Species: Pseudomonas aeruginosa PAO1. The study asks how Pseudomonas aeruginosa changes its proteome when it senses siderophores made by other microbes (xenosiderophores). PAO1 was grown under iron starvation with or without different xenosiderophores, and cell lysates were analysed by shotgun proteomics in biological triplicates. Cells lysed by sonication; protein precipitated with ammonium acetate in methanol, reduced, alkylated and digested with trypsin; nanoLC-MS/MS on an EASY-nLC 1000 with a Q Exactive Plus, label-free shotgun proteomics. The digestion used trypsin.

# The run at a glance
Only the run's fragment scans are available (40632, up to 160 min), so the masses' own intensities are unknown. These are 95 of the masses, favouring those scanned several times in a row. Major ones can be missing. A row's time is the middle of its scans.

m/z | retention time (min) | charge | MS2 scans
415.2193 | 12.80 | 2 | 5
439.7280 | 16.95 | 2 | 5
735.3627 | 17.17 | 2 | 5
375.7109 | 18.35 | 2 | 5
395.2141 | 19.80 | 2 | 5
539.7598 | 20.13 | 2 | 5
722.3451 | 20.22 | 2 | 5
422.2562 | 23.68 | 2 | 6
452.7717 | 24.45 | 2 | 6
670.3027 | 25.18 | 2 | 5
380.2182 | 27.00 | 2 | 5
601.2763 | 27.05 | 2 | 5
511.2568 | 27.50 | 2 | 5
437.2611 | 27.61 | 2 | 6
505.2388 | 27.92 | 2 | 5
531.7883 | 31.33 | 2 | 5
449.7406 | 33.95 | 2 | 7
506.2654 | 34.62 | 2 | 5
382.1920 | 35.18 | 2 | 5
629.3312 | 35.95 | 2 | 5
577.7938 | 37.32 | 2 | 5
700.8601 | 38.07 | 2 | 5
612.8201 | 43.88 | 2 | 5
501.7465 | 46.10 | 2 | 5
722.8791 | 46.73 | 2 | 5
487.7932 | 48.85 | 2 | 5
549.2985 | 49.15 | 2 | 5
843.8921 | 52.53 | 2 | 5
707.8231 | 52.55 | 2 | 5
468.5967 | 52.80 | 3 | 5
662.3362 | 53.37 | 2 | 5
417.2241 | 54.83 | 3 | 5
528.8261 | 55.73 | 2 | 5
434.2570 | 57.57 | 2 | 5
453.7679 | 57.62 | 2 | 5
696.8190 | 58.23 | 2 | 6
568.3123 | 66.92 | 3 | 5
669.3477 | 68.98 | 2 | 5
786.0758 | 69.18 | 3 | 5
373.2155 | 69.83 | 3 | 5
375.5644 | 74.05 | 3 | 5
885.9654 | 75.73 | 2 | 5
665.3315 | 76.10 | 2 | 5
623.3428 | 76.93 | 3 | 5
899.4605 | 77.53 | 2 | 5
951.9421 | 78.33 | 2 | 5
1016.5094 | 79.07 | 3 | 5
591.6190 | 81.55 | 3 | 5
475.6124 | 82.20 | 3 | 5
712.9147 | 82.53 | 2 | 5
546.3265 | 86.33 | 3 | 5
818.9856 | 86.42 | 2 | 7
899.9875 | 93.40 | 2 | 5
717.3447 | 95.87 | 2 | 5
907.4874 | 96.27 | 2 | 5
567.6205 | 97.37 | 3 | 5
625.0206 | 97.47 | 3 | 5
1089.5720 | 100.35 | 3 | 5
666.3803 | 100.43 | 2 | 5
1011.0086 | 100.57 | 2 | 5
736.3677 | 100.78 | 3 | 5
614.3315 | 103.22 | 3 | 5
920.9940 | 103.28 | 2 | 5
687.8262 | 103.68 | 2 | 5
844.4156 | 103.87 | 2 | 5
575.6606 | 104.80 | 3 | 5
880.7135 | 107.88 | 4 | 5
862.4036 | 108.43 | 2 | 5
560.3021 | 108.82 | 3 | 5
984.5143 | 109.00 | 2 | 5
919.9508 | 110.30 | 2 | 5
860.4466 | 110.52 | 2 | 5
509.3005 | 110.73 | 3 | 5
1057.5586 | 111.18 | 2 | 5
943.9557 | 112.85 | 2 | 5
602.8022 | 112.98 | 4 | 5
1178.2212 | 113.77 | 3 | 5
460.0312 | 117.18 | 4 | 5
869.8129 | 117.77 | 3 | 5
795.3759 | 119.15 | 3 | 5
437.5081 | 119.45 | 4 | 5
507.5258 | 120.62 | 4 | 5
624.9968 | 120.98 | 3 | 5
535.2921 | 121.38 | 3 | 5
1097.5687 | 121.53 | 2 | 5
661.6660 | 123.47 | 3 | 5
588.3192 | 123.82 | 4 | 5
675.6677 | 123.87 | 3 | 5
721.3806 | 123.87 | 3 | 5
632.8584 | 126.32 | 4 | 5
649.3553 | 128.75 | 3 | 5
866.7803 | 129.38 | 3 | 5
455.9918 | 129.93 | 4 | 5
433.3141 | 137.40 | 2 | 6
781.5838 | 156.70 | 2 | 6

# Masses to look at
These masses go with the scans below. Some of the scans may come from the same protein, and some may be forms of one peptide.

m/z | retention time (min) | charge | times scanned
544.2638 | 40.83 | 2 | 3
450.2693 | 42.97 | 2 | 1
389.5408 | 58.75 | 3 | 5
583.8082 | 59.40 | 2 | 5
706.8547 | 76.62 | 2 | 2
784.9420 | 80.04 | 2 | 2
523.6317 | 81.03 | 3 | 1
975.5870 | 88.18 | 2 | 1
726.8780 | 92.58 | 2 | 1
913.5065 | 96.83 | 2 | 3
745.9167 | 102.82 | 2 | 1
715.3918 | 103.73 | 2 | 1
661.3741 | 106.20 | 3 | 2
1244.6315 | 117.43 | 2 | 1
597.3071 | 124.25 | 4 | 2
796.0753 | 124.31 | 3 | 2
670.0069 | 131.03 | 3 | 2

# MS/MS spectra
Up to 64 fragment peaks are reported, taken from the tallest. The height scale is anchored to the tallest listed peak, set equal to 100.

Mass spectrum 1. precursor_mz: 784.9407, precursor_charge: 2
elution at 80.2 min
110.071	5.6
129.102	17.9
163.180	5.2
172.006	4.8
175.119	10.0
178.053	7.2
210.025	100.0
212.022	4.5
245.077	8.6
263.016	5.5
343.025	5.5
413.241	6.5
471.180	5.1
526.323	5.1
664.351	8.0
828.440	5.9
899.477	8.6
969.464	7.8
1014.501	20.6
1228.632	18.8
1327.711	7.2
Labelled peaks: {"imm H": 110.071, "y1": 175.119, "y13²⁺": 664.351, "y8": 828.440, "y9": 899.477, "y10": 1014.501, "y12": 1228.632, "y13": 1327.711}
Proposed sequence: KIVTLDASHASLASR
Probability correct: 90%
Competing matches: none
Protein: AB hydrolase-1 domain-containing protein (PA2764, Q9I079)

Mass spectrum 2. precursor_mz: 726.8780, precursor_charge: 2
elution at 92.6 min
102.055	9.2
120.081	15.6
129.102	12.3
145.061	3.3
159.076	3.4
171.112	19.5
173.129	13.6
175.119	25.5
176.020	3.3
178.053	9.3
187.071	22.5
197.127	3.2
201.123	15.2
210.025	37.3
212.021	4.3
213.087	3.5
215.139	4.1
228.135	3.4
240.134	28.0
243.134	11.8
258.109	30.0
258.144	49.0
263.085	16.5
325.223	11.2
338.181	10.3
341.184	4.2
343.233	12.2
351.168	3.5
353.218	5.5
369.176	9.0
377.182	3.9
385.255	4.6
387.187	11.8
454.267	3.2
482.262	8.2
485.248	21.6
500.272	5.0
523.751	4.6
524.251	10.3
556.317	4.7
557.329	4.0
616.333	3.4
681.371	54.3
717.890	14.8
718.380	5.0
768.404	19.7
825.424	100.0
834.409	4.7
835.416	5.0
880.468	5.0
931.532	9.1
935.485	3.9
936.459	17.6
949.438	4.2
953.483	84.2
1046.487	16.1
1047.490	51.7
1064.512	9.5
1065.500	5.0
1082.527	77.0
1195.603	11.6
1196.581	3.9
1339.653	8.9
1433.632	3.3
Labelled peaks: {"imm E": 102.055, "imm F": 120.081, "int(GS)": 145.061, "b2": 171.112, "int(SL-CO)": 173.129, "y1": 175.119, "int(PV)": 197.127, "int(SL)": 201.123, "int(LE-CO)": 215.139, "b3-H2O": 240.134, "int(LE)": 243.134, "int(EQ)": 258.109, "b3": 258.144, "y2": 338.181, "int(GSPV)": 341.184, "b4-H2O": 353.218, "int(GSLE)": 387.187, "b5-H2O": 482.262, "y3": 485.248, "b5": 500.272, "y5": 681.371, "y6": 768.404, "y7": 825.424, "y8-NH3": 936.459, "y8": 953.483, "y9-H2O": 1064.512, "y9-NH3": 1065.500, "y9": 1082.527, "y10": 1195.603, "y12": 1339.653}
Proposed sequence: LGSLEQGSPVFYR
Probability correct: 99%
Competing matches: none
Protein: Mce/MlaD domain-containing protein (PA4689, Q9HVA6)

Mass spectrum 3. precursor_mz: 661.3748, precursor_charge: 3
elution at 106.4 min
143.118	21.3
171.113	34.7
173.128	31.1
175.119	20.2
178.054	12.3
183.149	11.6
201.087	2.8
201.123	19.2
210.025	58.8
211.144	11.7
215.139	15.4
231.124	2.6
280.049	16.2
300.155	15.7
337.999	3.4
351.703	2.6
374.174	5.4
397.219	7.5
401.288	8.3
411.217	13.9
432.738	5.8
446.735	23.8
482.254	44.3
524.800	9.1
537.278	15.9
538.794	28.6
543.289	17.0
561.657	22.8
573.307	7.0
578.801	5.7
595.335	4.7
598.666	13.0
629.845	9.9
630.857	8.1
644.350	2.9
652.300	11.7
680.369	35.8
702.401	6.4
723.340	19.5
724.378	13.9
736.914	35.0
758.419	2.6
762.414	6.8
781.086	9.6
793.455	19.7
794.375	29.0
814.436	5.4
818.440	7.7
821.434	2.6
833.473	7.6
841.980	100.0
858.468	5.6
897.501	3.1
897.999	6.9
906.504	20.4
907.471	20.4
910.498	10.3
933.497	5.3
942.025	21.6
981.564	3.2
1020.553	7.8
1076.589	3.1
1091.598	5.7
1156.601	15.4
Labelled peaks: {"a2": 143.118, "b2": 171.113, "y1": 175.119, "b3": 300.155, "y6²⁺": 351.703, "y15³⁺": 561.657, "y10²⁺": 573.307, "y11²⁺": 629.845, "y12²⁺": 680.369, "y6": 702.401, "y13²⁺": 736.914, "y14²⁺": 793.455, "y15-NH3²⁺": 833.473, "y15²⁺": 841.980, "y16-H2O²⁺": 897.501, "y16-NH3²⁺": 897.999, "y16²⁺": 906.504, "y17-NH3²⁺": 933.497, "y17²⁺": 942.025}
Proposed sequence: VAEPLITLAKEDSVANRR
Probability correct: 99%
Competing matches: none
Protein: Large ribosomal subunit protein bL17 (rplQ, O52761)

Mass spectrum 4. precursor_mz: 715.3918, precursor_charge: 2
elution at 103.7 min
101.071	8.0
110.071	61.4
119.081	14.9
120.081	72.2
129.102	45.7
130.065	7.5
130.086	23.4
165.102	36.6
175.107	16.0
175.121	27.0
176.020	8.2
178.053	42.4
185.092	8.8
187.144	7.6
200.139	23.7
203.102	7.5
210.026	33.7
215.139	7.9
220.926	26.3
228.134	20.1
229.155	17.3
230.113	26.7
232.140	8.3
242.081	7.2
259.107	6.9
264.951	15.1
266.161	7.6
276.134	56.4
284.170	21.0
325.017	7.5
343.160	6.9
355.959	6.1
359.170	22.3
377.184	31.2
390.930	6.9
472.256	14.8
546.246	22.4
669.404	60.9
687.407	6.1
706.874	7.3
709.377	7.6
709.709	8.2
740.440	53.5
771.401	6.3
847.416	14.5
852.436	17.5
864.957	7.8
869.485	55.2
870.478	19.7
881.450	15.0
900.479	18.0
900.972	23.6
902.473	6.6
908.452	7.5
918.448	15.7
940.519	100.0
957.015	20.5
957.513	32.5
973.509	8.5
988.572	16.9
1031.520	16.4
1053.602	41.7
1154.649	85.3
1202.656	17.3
Labelled peaks: {"imm Q": 101.071, "imm F": 120.081, "y1": 175.121, "int(TL-CO)": 187.144, "int(NL-CO)": 200.139, "int(TL)": 215.139, "int(NL)": 228.134, "int(QT)": 230.113, "y2": 232.140, "b2-NH3": 259.107, "b2": 276.134, "b3-H2O": 359.170, "b3": 377.184, "b4-H2O": 472.256, "y6": 669.404, "precursor-NH3²⁺": 706.874, "y7": 740.440, "y8": 869.485, "y9": 940.519, "y10": 1053.602, "y11": 1154.649}
Proposed sequence: FQTLAEAPNLLGR
Probability correct: 99%
Competing matches: none
Protein: Mce/MlaD domain-containing protein (PA4689, Q9HVA6)

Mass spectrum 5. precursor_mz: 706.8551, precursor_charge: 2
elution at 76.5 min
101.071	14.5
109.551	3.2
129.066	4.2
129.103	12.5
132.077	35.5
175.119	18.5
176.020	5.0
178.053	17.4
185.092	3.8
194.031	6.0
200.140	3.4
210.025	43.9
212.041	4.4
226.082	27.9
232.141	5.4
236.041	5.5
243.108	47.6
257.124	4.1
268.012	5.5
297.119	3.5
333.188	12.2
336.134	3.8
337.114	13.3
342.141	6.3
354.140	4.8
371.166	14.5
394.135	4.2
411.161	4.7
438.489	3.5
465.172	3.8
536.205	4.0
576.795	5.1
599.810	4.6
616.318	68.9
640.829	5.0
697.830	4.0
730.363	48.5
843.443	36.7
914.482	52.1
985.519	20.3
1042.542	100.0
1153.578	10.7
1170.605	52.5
Labelled peaks: {"imm Q": 101.071, "int(GA)": 129.066, "y1": 175.119, "b2-NH3": 226.082, "y2": 232.141, "b2": 243.108, "int(QQ)": 257.124, "y3": 333.188, "b3-NH3": 354.140, "b3": 371.166, "b4-NH3": 411.161, "y11-H2O²⁺": 576.795, "y5": 616.318, "y12-H2O²⁺": 640.829, "y6": 730.363, "y7": 843.443, "y8": 914.482, "y9": 985.519, "y10": 1042.542, "y11-NH3": 1153.578, "y11": 1170.605}
Proposed sequence: NQQGAALNPWTGR
Probability correct: 99%
Competing matches: none
Protein: Glucose/Sorbosone dehydrogenase domain-containing protein (PA1112, Q9I4M3)

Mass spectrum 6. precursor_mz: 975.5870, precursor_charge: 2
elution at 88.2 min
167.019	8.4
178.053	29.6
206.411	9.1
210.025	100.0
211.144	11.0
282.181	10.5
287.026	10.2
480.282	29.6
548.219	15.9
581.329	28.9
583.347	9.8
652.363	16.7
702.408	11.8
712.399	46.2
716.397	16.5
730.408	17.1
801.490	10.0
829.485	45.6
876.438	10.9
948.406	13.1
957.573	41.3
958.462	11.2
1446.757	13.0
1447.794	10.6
Labelled peaks: nothing assigned
Proposed sequence: no peptide assigned

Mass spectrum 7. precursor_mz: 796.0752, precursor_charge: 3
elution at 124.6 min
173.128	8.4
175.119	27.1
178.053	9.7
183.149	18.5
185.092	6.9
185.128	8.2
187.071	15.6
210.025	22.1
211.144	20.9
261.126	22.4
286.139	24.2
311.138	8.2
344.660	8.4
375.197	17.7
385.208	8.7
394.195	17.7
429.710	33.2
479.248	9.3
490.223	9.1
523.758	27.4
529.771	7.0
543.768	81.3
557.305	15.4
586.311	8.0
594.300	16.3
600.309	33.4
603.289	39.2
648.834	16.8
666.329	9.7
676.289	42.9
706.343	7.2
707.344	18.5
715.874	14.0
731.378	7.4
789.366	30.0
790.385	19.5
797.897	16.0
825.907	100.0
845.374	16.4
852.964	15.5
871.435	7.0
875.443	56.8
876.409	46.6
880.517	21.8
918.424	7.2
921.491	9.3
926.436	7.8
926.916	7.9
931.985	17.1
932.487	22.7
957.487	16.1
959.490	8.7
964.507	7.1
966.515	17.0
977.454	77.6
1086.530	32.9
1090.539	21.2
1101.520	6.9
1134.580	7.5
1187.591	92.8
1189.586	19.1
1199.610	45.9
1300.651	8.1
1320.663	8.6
Labelled peaks: {"y1": 175.119, "int(LP-CO)": 183.149, "int(LA)": 185.128, "int(AD)": 187.071, "int(LP)": 211.144, "y3": 375.197, "b7²⁺": 394.195, "b8²⁺": 429.710, "b9²⁺": 479.248, "y4": 490.223, "b10²⁺": 543.768, "y11²⁺": 594.300, "b11²⁺": 600.309, "b12²⁺": 648.834, "y6": 676.289, "y7": 789.366, "precursor-NH3³⁺": 790.385, "y8": 876.409, "b9": 957.487, "y9": 977.454, "b10": 1086.530, "y10": 1090.539, "y11": 1187.591, "b11": 1199.610, "y12": 1300.651}
Proposed sequence: LGHDNLHAVELPLTSLADDAER
Probability correct: 99%
Competing matches: none
Protein: AB hydrolase-1 domain-containing protein (PA2764, Q9I079)

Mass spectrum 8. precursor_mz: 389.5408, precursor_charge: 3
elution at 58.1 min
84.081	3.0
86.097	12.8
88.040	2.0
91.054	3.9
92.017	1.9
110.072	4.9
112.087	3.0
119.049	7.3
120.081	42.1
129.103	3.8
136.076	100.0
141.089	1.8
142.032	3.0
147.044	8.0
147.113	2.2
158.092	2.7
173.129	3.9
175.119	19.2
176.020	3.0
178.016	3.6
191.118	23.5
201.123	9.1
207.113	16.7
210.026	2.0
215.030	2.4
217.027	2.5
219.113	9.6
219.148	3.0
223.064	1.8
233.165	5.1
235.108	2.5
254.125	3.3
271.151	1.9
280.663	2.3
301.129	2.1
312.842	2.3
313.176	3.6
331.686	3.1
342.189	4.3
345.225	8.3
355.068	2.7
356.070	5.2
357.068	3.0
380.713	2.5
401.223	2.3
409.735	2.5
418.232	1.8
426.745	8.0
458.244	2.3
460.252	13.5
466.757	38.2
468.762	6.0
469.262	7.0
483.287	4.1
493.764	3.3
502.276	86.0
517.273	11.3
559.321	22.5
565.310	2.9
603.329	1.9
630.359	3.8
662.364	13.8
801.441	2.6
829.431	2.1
Labelled peaks: {"imm L/I": 86.097, "imm R-NH3": 112.087, "imm Y": 136.076, "y1-NH3": 158.092, "y1": 175.119, "a2": 207.113, "b2": 235.108, "int(NR)": 271.151, "y6²⁺": 331.686, "int(ANR)": 342.189, "y7-NH3²⁺": 401.223, "y7²⁺": 409.735, "y8-NH3²⁺": 458.244, "y8²⁺": 466.757, "y9-NH3²⁺": 493.764, "y9²⁺": 502.276, "y5": 565.310, "y6": 662.364, "y7-NH3": 801.441}
Proposed sequence: YANRPGGYLR
Probability correct: 99%
Competing matches: none
Protein: Large ribosomal subunit protein bL17 (rplQ, O52761)

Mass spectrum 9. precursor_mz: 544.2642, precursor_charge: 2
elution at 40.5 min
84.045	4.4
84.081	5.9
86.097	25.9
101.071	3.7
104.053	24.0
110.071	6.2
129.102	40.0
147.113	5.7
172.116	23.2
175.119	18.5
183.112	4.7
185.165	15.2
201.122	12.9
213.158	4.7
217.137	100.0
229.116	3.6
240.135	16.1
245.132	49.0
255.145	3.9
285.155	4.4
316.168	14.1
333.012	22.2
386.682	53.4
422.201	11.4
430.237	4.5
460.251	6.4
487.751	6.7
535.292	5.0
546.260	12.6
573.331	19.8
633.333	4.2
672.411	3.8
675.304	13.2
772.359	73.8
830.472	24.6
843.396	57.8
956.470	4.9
Labelled peaks: {"imm E-H2O": 84.045, "imm L/I": 86.097, "imm Q": 101.071, "imm M": 104.053, "y1": 175.119, "a2": 217.137, "b2": 245.132, "b3": 316.168, "y6²⁺": 386.682, "y7²⁺": 422.201, "y4": 546.260, "y5": 675.304, "y6": 772.359, "y7": 843.396, "y8": 956.470}
Proposed sequence: MIAPENQER
Probability correct: 99%
Competing matches: none
Protein: AB hydrolase-1 domain-containing protein (PA2764, Q9I079)

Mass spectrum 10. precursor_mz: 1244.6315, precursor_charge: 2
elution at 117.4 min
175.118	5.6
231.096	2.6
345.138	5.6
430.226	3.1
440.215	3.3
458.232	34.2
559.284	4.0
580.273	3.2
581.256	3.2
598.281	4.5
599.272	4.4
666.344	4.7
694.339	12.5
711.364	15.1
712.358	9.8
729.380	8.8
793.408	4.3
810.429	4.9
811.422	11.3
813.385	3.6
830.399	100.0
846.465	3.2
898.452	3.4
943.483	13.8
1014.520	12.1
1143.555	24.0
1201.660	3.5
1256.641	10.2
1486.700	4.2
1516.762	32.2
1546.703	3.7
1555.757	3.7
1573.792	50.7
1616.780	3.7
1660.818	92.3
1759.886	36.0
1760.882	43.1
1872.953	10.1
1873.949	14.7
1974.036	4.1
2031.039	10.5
Labelled peaks: {"y1": 175.118, "b2": 231.096, "b3": 345.138, "a4": 430.226, "b4-H2O": 440.215, "b4": 458.232, "y5": 559.284, "b6-H2O": 598.281, "b6-NH3": 599.272, "b7-H2O": 711.364, "b7-NH3": 712.358, "b7": 729.380, "b8-H2O": 810.429, "b8-NH3": 811.422, "y8-NH3": 813.385, "y8": 830.399, "b9-NH3": 898.452, "y9": 943.483, "y10": 1014.520, "y11": 1143.555, "y12": 1256.641, "y14": 1516.762, "y15-H2O": 1555.757, "y15": 1573.792, "y16": 1660.818, "y17": 1759.886, "y17+i": 1760.882, "y18": 1872.953, "y18+i": 1873.949, "y19": 1974.036, "b20": 2031.039}
Proposed sequence: TENLGTLVSGPYIEALPSSTPGER
Probability correct: 99%
Competing matches: none
Protein: Mce/MlaD domain-containing protein (PA4689, Q9HVA6)

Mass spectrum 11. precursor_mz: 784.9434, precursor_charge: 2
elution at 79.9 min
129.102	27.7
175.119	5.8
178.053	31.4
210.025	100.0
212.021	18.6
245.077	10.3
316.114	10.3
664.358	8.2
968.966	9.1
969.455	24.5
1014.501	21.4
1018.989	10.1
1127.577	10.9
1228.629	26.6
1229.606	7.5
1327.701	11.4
The same precursor as scan 1 and at about the same time. The peaks in common include that scan's y1, y10, y12, y13 and y13²⁺.
Labelled peaks: {"y1": 175.119, "y13²⁺": 664.358, "y10": 1014.501, "y11": 1127.577, "y12": 1228.629, "y13": 1327.701}
Proposed sequence: KIVTLDASHASLASR
Probability correct: 90%
Competing matches: none
Protein: AB hydrolase-1 domain-containing protein (PA2764, Q9I079)

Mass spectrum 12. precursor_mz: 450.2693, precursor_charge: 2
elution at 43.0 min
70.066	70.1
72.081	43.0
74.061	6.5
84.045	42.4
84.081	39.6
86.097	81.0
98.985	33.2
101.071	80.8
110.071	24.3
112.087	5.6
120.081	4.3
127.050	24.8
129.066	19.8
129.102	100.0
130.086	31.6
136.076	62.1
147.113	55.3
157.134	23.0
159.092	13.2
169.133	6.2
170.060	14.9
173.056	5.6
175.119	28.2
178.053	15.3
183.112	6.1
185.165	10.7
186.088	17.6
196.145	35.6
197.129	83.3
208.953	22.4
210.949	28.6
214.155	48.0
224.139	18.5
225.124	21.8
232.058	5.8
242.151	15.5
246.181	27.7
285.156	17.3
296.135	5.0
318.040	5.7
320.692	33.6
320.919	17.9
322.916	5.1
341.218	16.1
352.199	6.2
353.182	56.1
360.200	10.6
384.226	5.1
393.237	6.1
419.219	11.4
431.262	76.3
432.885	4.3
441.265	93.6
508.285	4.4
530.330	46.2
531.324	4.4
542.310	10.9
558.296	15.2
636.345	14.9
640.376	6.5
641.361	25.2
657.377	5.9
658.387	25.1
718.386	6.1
Labelled peaks: {"imm V": 72.081, "imm Q-NH3": 84.045, "imm K-NH3": 84.081, "imm L/I": 86.097, "a1": 101.071, "y1-H2O": 129.102, "y1-NH3": 130.086, "y1": 147.113, "int(GQ)": 186.088, "a2": 214.155, "b2-H2O": 224.139, "b2-NH3": 225.124, "b2": 242.151, "y2": 246.181, "int(QVG)": 285.156, "int(IQV)": 341.218, "b3-H2O": 352.199, "b3-NH3": 353.182, "int(VGQV)": 384.226, "y4": 431.262, "precursor-H2O²⁺": 441.265, "b5-H2O": 508.285, "y5": 530.330, "b6-H2O": 636.345, "y6-NH3": 641.361, "y6": 658.387}
Proposed sequence: QIQVGQVK
Probability correct: 99%
Competing matches: none
Protein: Mce/MlaD domain-containing protein (PA4689, Q9HVA6)

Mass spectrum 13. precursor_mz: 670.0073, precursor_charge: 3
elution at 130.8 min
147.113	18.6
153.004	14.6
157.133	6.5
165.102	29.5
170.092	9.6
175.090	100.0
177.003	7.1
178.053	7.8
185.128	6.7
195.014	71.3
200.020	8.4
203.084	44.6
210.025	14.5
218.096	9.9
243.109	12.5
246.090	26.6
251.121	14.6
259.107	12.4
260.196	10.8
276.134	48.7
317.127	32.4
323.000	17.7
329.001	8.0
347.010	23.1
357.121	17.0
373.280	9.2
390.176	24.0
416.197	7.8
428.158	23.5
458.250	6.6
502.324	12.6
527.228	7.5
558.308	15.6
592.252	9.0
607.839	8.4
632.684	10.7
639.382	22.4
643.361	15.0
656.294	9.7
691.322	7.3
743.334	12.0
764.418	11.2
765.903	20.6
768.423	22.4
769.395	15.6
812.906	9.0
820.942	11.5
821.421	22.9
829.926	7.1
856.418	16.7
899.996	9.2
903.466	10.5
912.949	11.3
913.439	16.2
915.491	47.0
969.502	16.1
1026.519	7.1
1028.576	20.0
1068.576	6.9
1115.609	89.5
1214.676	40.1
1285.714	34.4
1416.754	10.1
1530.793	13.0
Labelled peaks: {"y1": 147.113, "a2": 175.090, "b2": 203.084, "int(NM-CO)": 218.096, "int(QN)": 243.109, "int(NM)": 246.090, "y2": 260.196, "int(FQ)": 276.134, "int(NMA)": 317.127, "y3": 373.280, "int(FQN)": 390.176, "int(NMAV)": 416.197, "y7²⁺": 458.250, "y4": 502.324, "y9²⁺": 558.308, "b5": 592.252, "y10²⁺": 607.839, "y5": 639.382, "y11²⁺": 643.361, "y13²⁺": 765.903, "y6": 768.423, "y14-NH3²⁺": 821.421, "y14²⁺": 829.926, "y15²⁺": 903.466, "y7": 915.491, "y8": 1028.576, "y9": 1115.609, "y10": 1214.676, "y11": 1285.714, "y12": 1416.754, "y13": 1530.793}
Proposed sequence: AMFQNMAVSLFEHELIK
Probability correct: 99%
Competing matches: none
Protein: Large ribosomal subunit protein bL17 (rplQ, O52761)

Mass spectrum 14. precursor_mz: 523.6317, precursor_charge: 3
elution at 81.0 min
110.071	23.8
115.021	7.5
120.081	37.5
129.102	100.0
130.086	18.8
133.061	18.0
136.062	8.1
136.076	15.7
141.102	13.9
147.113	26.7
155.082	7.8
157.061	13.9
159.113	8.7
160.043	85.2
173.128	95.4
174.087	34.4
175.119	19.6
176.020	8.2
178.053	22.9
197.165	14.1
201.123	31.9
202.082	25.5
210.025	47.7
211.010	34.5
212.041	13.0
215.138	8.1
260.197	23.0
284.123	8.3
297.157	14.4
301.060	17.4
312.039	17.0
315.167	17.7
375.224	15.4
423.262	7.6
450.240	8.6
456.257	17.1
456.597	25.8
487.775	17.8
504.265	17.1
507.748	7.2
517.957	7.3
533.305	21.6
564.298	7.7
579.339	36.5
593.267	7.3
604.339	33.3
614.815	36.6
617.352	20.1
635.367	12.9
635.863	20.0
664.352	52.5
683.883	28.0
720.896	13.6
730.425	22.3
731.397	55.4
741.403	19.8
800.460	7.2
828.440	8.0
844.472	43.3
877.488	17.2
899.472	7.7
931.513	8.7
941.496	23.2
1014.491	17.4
Same neutral mass as scan 11, in a different charge state. Shared peaks include that scan's y1, y10 and y13²⁺.
Labelled peaks: {"imm H": 110.071, "y1": 175.119, "y9²⁺": 450.240, "y10²⁺": 507.748, "precursor-NH3³⁺": 517.957, "y5": 533.305, "y11²⁺": 564.298, "y6": 604.339, "y12²⁺": 614.815, "y13²⁺": 664.352, "y14²⁺": 720.896, "y7": 741.403, "y8": 828.440, "y9": 899.472, "y10": 1014.491}
Proposed sequence: KIVTLDASHASLASR
Probability correct: 99%
Competing matches: none
Protein: AB hydrolase-1 domain-containing protein (PA2764, Q9I079)

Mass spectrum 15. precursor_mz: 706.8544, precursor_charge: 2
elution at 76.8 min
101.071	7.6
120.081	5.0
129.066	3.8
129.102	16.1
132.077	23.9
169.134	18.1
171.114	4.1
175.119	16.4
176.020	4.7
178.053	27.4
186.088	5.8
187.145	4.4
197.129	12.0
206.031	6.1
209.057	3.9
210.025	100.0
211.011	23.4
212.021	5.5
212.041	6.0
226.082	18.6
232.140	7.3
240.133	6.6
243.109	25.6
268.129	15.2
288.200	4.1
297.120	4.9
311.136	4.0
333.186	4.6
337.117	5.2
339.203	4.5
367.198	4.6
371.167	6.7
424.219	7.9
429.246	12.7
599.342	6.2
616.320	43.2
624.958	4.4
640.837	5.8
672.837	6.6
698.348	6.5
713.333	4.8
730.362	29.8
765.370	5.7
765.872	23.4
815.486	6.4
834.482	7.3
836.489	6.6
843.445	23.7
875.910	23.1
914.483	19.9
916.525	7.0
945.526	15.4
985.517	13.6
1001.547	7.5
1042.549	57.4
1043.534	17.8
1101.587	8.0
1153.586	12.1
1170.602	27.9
The same precursor as scan 5 and at about the same time. The peaks in common include that scan's y3, y5, y6, y7, y8, y9, y10 and y11.
Labelled peaks: {"imm Q": 101.071, "y1": 175.119, "b2-NH3": 226.082, "y2": 232.140, "b2": 243.109, "y3": 333.186, "b3": 371.167, "y5": 616.320, "precursor-NH3²⁺": 698.348, "y6-NH3": 713.333, "y6": 730.362, "y7": 843.445, "y8": 914.483, "y9": 985.517, "y10": 1042.549, "y11": 1170.602}
Proposed sequence: NQQGAALNPWTGR
Probability correct: 99%
Competing matches: none
Protein: Glucose/Sorbosone dehydrogenase domain-containing protein (PA1112, Q9I4M3)

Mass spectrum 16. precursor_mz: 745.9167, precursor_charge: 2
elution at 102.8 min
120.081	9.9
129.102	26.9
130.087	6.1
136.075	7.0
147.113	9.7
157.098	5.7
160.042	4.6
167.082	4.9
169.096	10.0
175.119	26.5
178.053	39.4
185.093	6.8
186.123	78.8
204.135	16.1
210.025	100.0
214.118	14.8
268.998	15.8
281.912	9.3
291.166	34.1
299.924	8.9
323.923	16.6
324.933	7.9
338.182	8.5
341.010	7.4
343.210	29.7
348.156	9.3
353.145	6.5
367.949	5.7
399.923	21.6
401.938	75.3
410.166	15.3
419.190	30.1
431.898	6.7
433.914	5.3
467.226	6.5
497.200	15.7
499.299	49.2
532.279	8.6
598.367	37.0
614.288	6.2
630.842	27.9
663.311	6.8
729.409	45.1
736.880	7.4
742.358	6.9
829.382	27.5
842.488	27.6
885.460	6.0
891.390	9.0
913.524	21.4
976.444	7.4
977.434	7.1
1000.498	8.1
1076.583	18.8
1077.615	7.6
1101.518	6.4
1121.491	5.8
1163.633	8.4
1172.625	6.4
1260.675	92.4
Labelled peaks: {"imm F": 120.081, "y1-H2O": 129.102, "y1-NH3": 130.087, "y1": 147.113, "b2-NH3": 169.096, "b2": 186.123, "y2": 204.135, "y3": 291.166, "y6": 532.279}
Proposed sequence: KGEFLTLLGPSGSGK
Probability correct: 90%
Competing matches: none
Protein: Spermidine/putrescine import ATP-binding protein PotA (potA, Q9I5T5)

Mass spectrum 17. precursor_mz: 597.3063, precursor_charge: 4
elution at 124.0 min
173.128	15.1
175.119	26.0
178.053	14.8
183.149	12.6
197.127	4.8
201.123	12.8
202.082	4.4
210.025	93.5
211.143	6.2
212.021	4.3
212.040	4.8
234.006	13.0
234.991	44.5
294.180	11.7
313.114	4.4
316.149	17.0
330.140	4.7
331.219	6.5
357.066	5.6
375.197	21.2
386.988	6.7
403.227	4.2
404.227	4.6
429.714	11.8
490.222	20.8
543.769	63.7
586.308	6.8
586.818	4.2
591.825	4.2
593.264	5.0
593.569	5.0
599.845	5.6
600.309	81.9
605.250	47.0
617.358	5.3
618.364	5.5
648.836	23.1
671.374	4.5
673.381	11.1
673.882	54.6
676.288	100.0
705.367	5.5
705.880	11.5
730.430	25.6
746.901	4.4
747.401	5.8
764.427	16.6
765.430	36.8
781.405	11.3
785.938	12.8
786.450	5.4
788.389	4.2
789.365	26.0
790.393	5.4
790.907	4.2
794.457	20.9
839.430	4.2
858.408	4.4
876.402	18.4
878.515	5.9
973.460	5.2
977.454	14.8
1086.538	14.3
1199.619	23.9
Same neutral mass as scan 7, in a different charge state. Shared peaks include scan 7's b12²⁺, y1, y3, y4, y6, y7, y8 and y9.
Labelled peaks: {"int(SL-CO)": 173.128, "y1": 175.119, "int(LP-CO)": 183.149, "int(SL)": 201.123, "int(LP)": 211.143, "y3": 375.197, "b8²⁺": 429.714, "y4": 490.222, "b10²⁺": 543.769, "b11²⁺": 600.309, "y5": 605.250, "b12²⁺": 648.836, "y6": 676.288, "b14-H2O²⁺": 746.901, "b14-H2O²⁺+i": 747.401, "y7": 789.365, "b15-NH3²⁺": 790.907, "b8": 858.408, "y8": 876.402, "y9": 977.454, "b10": 1086.538, "b11": 1199.619}
Proposed sequence: LGHDNLHAVELPLTSLADDAER
Probability correct: 99%
Competing matches: none
Protein: AB hydrolase-1 domain-containing protein (PA2764, Q9I079)

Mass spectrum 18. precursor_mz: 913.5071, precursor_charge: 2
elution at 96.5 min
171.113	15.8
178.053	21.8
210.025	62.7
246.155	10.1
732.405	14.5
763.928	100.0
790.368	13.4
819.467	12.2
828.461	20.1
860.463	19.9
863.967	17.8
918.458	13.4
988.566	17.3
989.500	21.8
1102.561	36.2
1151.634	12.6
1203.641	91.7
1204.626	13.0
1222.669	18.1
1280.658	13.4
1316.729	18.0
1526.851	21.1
Compared with scan 3, this peptide measures about 156.10 Da lighter. Shared peaks include scan 3's b2. Moved by the same mass, divided by the ion's charge: scan 3's y15²⁺ to 763.928 (y14²⁺ here), y16²⁺ to 828.461 (y15²⁺ here), y17²⁺ to 863.967 (y16²⁺ here).
Labelled peaks: {"b2": 171.113, "y14²⁺": 763.928, "y7": 790.368, "y15²⁺": 828.461, "y16²⁺": 863.967, "y8": 918.458, "y9": 989.500, "y11": 1203.641, "y12": 1316.729, "y14": 1526.851}
Proposed sequence: VAEPLITLAKEDSVANR
Probability correct: 99%
Competing matches: none
Protein: Large ribosomal subunit protein bL17 (rplQ, O52761)

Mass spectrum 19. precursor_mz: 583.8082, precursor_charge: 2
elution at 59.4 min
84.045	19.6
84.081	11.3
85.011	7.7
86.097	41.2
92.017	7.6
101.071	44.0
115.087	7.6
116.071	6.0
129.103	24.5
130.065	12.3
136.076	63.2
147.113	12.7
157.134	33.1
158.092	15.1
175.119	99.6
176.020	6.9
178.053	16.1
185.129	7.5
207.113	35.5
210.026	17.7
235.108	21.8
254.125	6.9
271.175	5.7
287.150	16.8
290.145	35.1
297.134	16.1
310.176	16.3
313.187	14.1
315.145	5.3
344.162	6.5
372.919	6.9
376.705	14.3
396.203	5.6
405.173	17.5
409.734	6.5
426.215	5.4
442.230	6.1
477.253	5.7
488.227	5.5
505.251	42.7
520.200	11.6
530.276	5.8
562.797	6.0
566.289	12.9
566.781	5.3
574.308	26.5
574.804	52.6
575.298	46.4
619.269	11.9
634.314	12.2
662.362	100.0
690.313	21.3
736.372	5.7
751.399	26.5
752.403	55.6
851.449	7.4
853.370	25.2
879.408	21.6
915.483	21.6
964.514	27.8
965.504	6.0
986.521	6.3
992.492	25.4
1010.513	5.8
Same neutral mass as scan 8, in a different charge state. The peaks in common include scan 8's b2, y1, y6 and y7²⁺.
Labelled peaks: {"imm L/I": 86.097, "imm Y": 136.076, "y1-NH3": 158.092, "y1": 175.119, "a2": 207.113, "b2": 235.108, "y2-NH3": 271.175, "y7²⁺": 409.734, "a4": 477.253, "b4-NH3": 488.227, "b4": 505.251, "precursor-H2O²⁺": 574.804, "precursor-NH3²⁺": 575.298, "y6": 662.362, "b8": 879.408, "y8-NH3": 915.483, "y9-NH3": 986.521, "b9": 992.492}
Proposed sequence: YANRPGGYLR
Probability correct: 98%
Competing matches: none
Protein: Large ribosomal subunit protein bL17 (rplQ, O52761)

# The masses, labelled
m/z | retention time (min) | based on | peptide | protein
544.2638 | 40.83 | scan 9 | MIAPENQER | AB hydrolase-1 domain-containing protein (Q9I079)
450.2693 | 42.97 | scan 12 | QIQVGQVK | Mce/MlaD domain-containing protein (Q9HVA6)
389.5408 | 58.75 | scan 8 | YANRPGGYLR | rplQ
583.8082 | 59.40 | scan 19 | YANRPGGYLR | rplQ
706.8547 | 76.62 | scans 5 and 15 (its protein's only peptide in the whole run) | NQQGAALNPWTGR | Glucose/Sorbosone dehydrogenase domain-containing protein (Q9I4M3) (rests on one peptide)
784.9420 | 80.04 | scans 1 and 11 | KIVTLDASHASLASR | AB hydrolase-1 domain-containing protein (Q9I079)
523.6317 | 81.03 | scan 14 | KIVTLDASHASLASR | AB hydrolase-1 domain-containing protein (Q9I079)
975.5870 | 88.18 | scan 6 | not assigned | -
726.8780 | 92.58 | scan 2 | LGSLEQGSPVFYR | Mce/MlaD domain-containing protein (Q9HVA6)
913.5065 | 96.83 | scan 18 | VAEPLITLAKEDSVANR | rplQ
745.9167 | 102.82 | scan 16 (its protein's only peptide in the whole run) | KGEFLTLLGPSGSGK | potA (rests on one peptide)
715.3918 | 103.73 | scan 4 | FQTLAEAPNLLGR | Mce/MlaD domain-containing protein (Q9HVA6)
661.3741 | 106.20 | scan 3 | VAEPLITLAKEDSVANRR | rplQ
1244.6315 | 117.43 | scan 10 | TENLGTLVSGPYIEALPSSTPGER | Mce/MlaD domain-containing protein (Q9HVA6)
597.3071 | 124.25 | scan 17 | LGHDNLHAVELPLTSLADDAER | AB hydrolase-1 domain-containing protein (Q9I079)
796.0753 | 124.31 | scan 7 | LGHDNLHAVELPLTSLADDAER | AB hydrolase-1 domain-containing protein (Q9I079)
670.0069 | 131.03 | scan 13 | AMFQNMAVSLFEHELIK | rplQ

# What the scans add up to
- Scans 1, 7, 9, 11, 14 and 17: 3 peptides of AB hydrolase-1 domain-containing protein (PA2764, Q9I079). These scans cover residues 30-51, 183-191 and 200-214 of its 231 residues.
- Scans 2, 4, 10 and 12: 4 peptides of Mce/MlaD domain-containing protein (PA4689, Q9HVA6). These scans cover residues 166-186, 589-612 and 616-628 of its 768 residues.
- Scans 3, 8, 13, 18 and 19: 4 peptides of Large ribosomal subunit protein bL17 (rplQ, O52761). These scans cover residues 19-35, 47-64 and 87-96 of its 129 residues.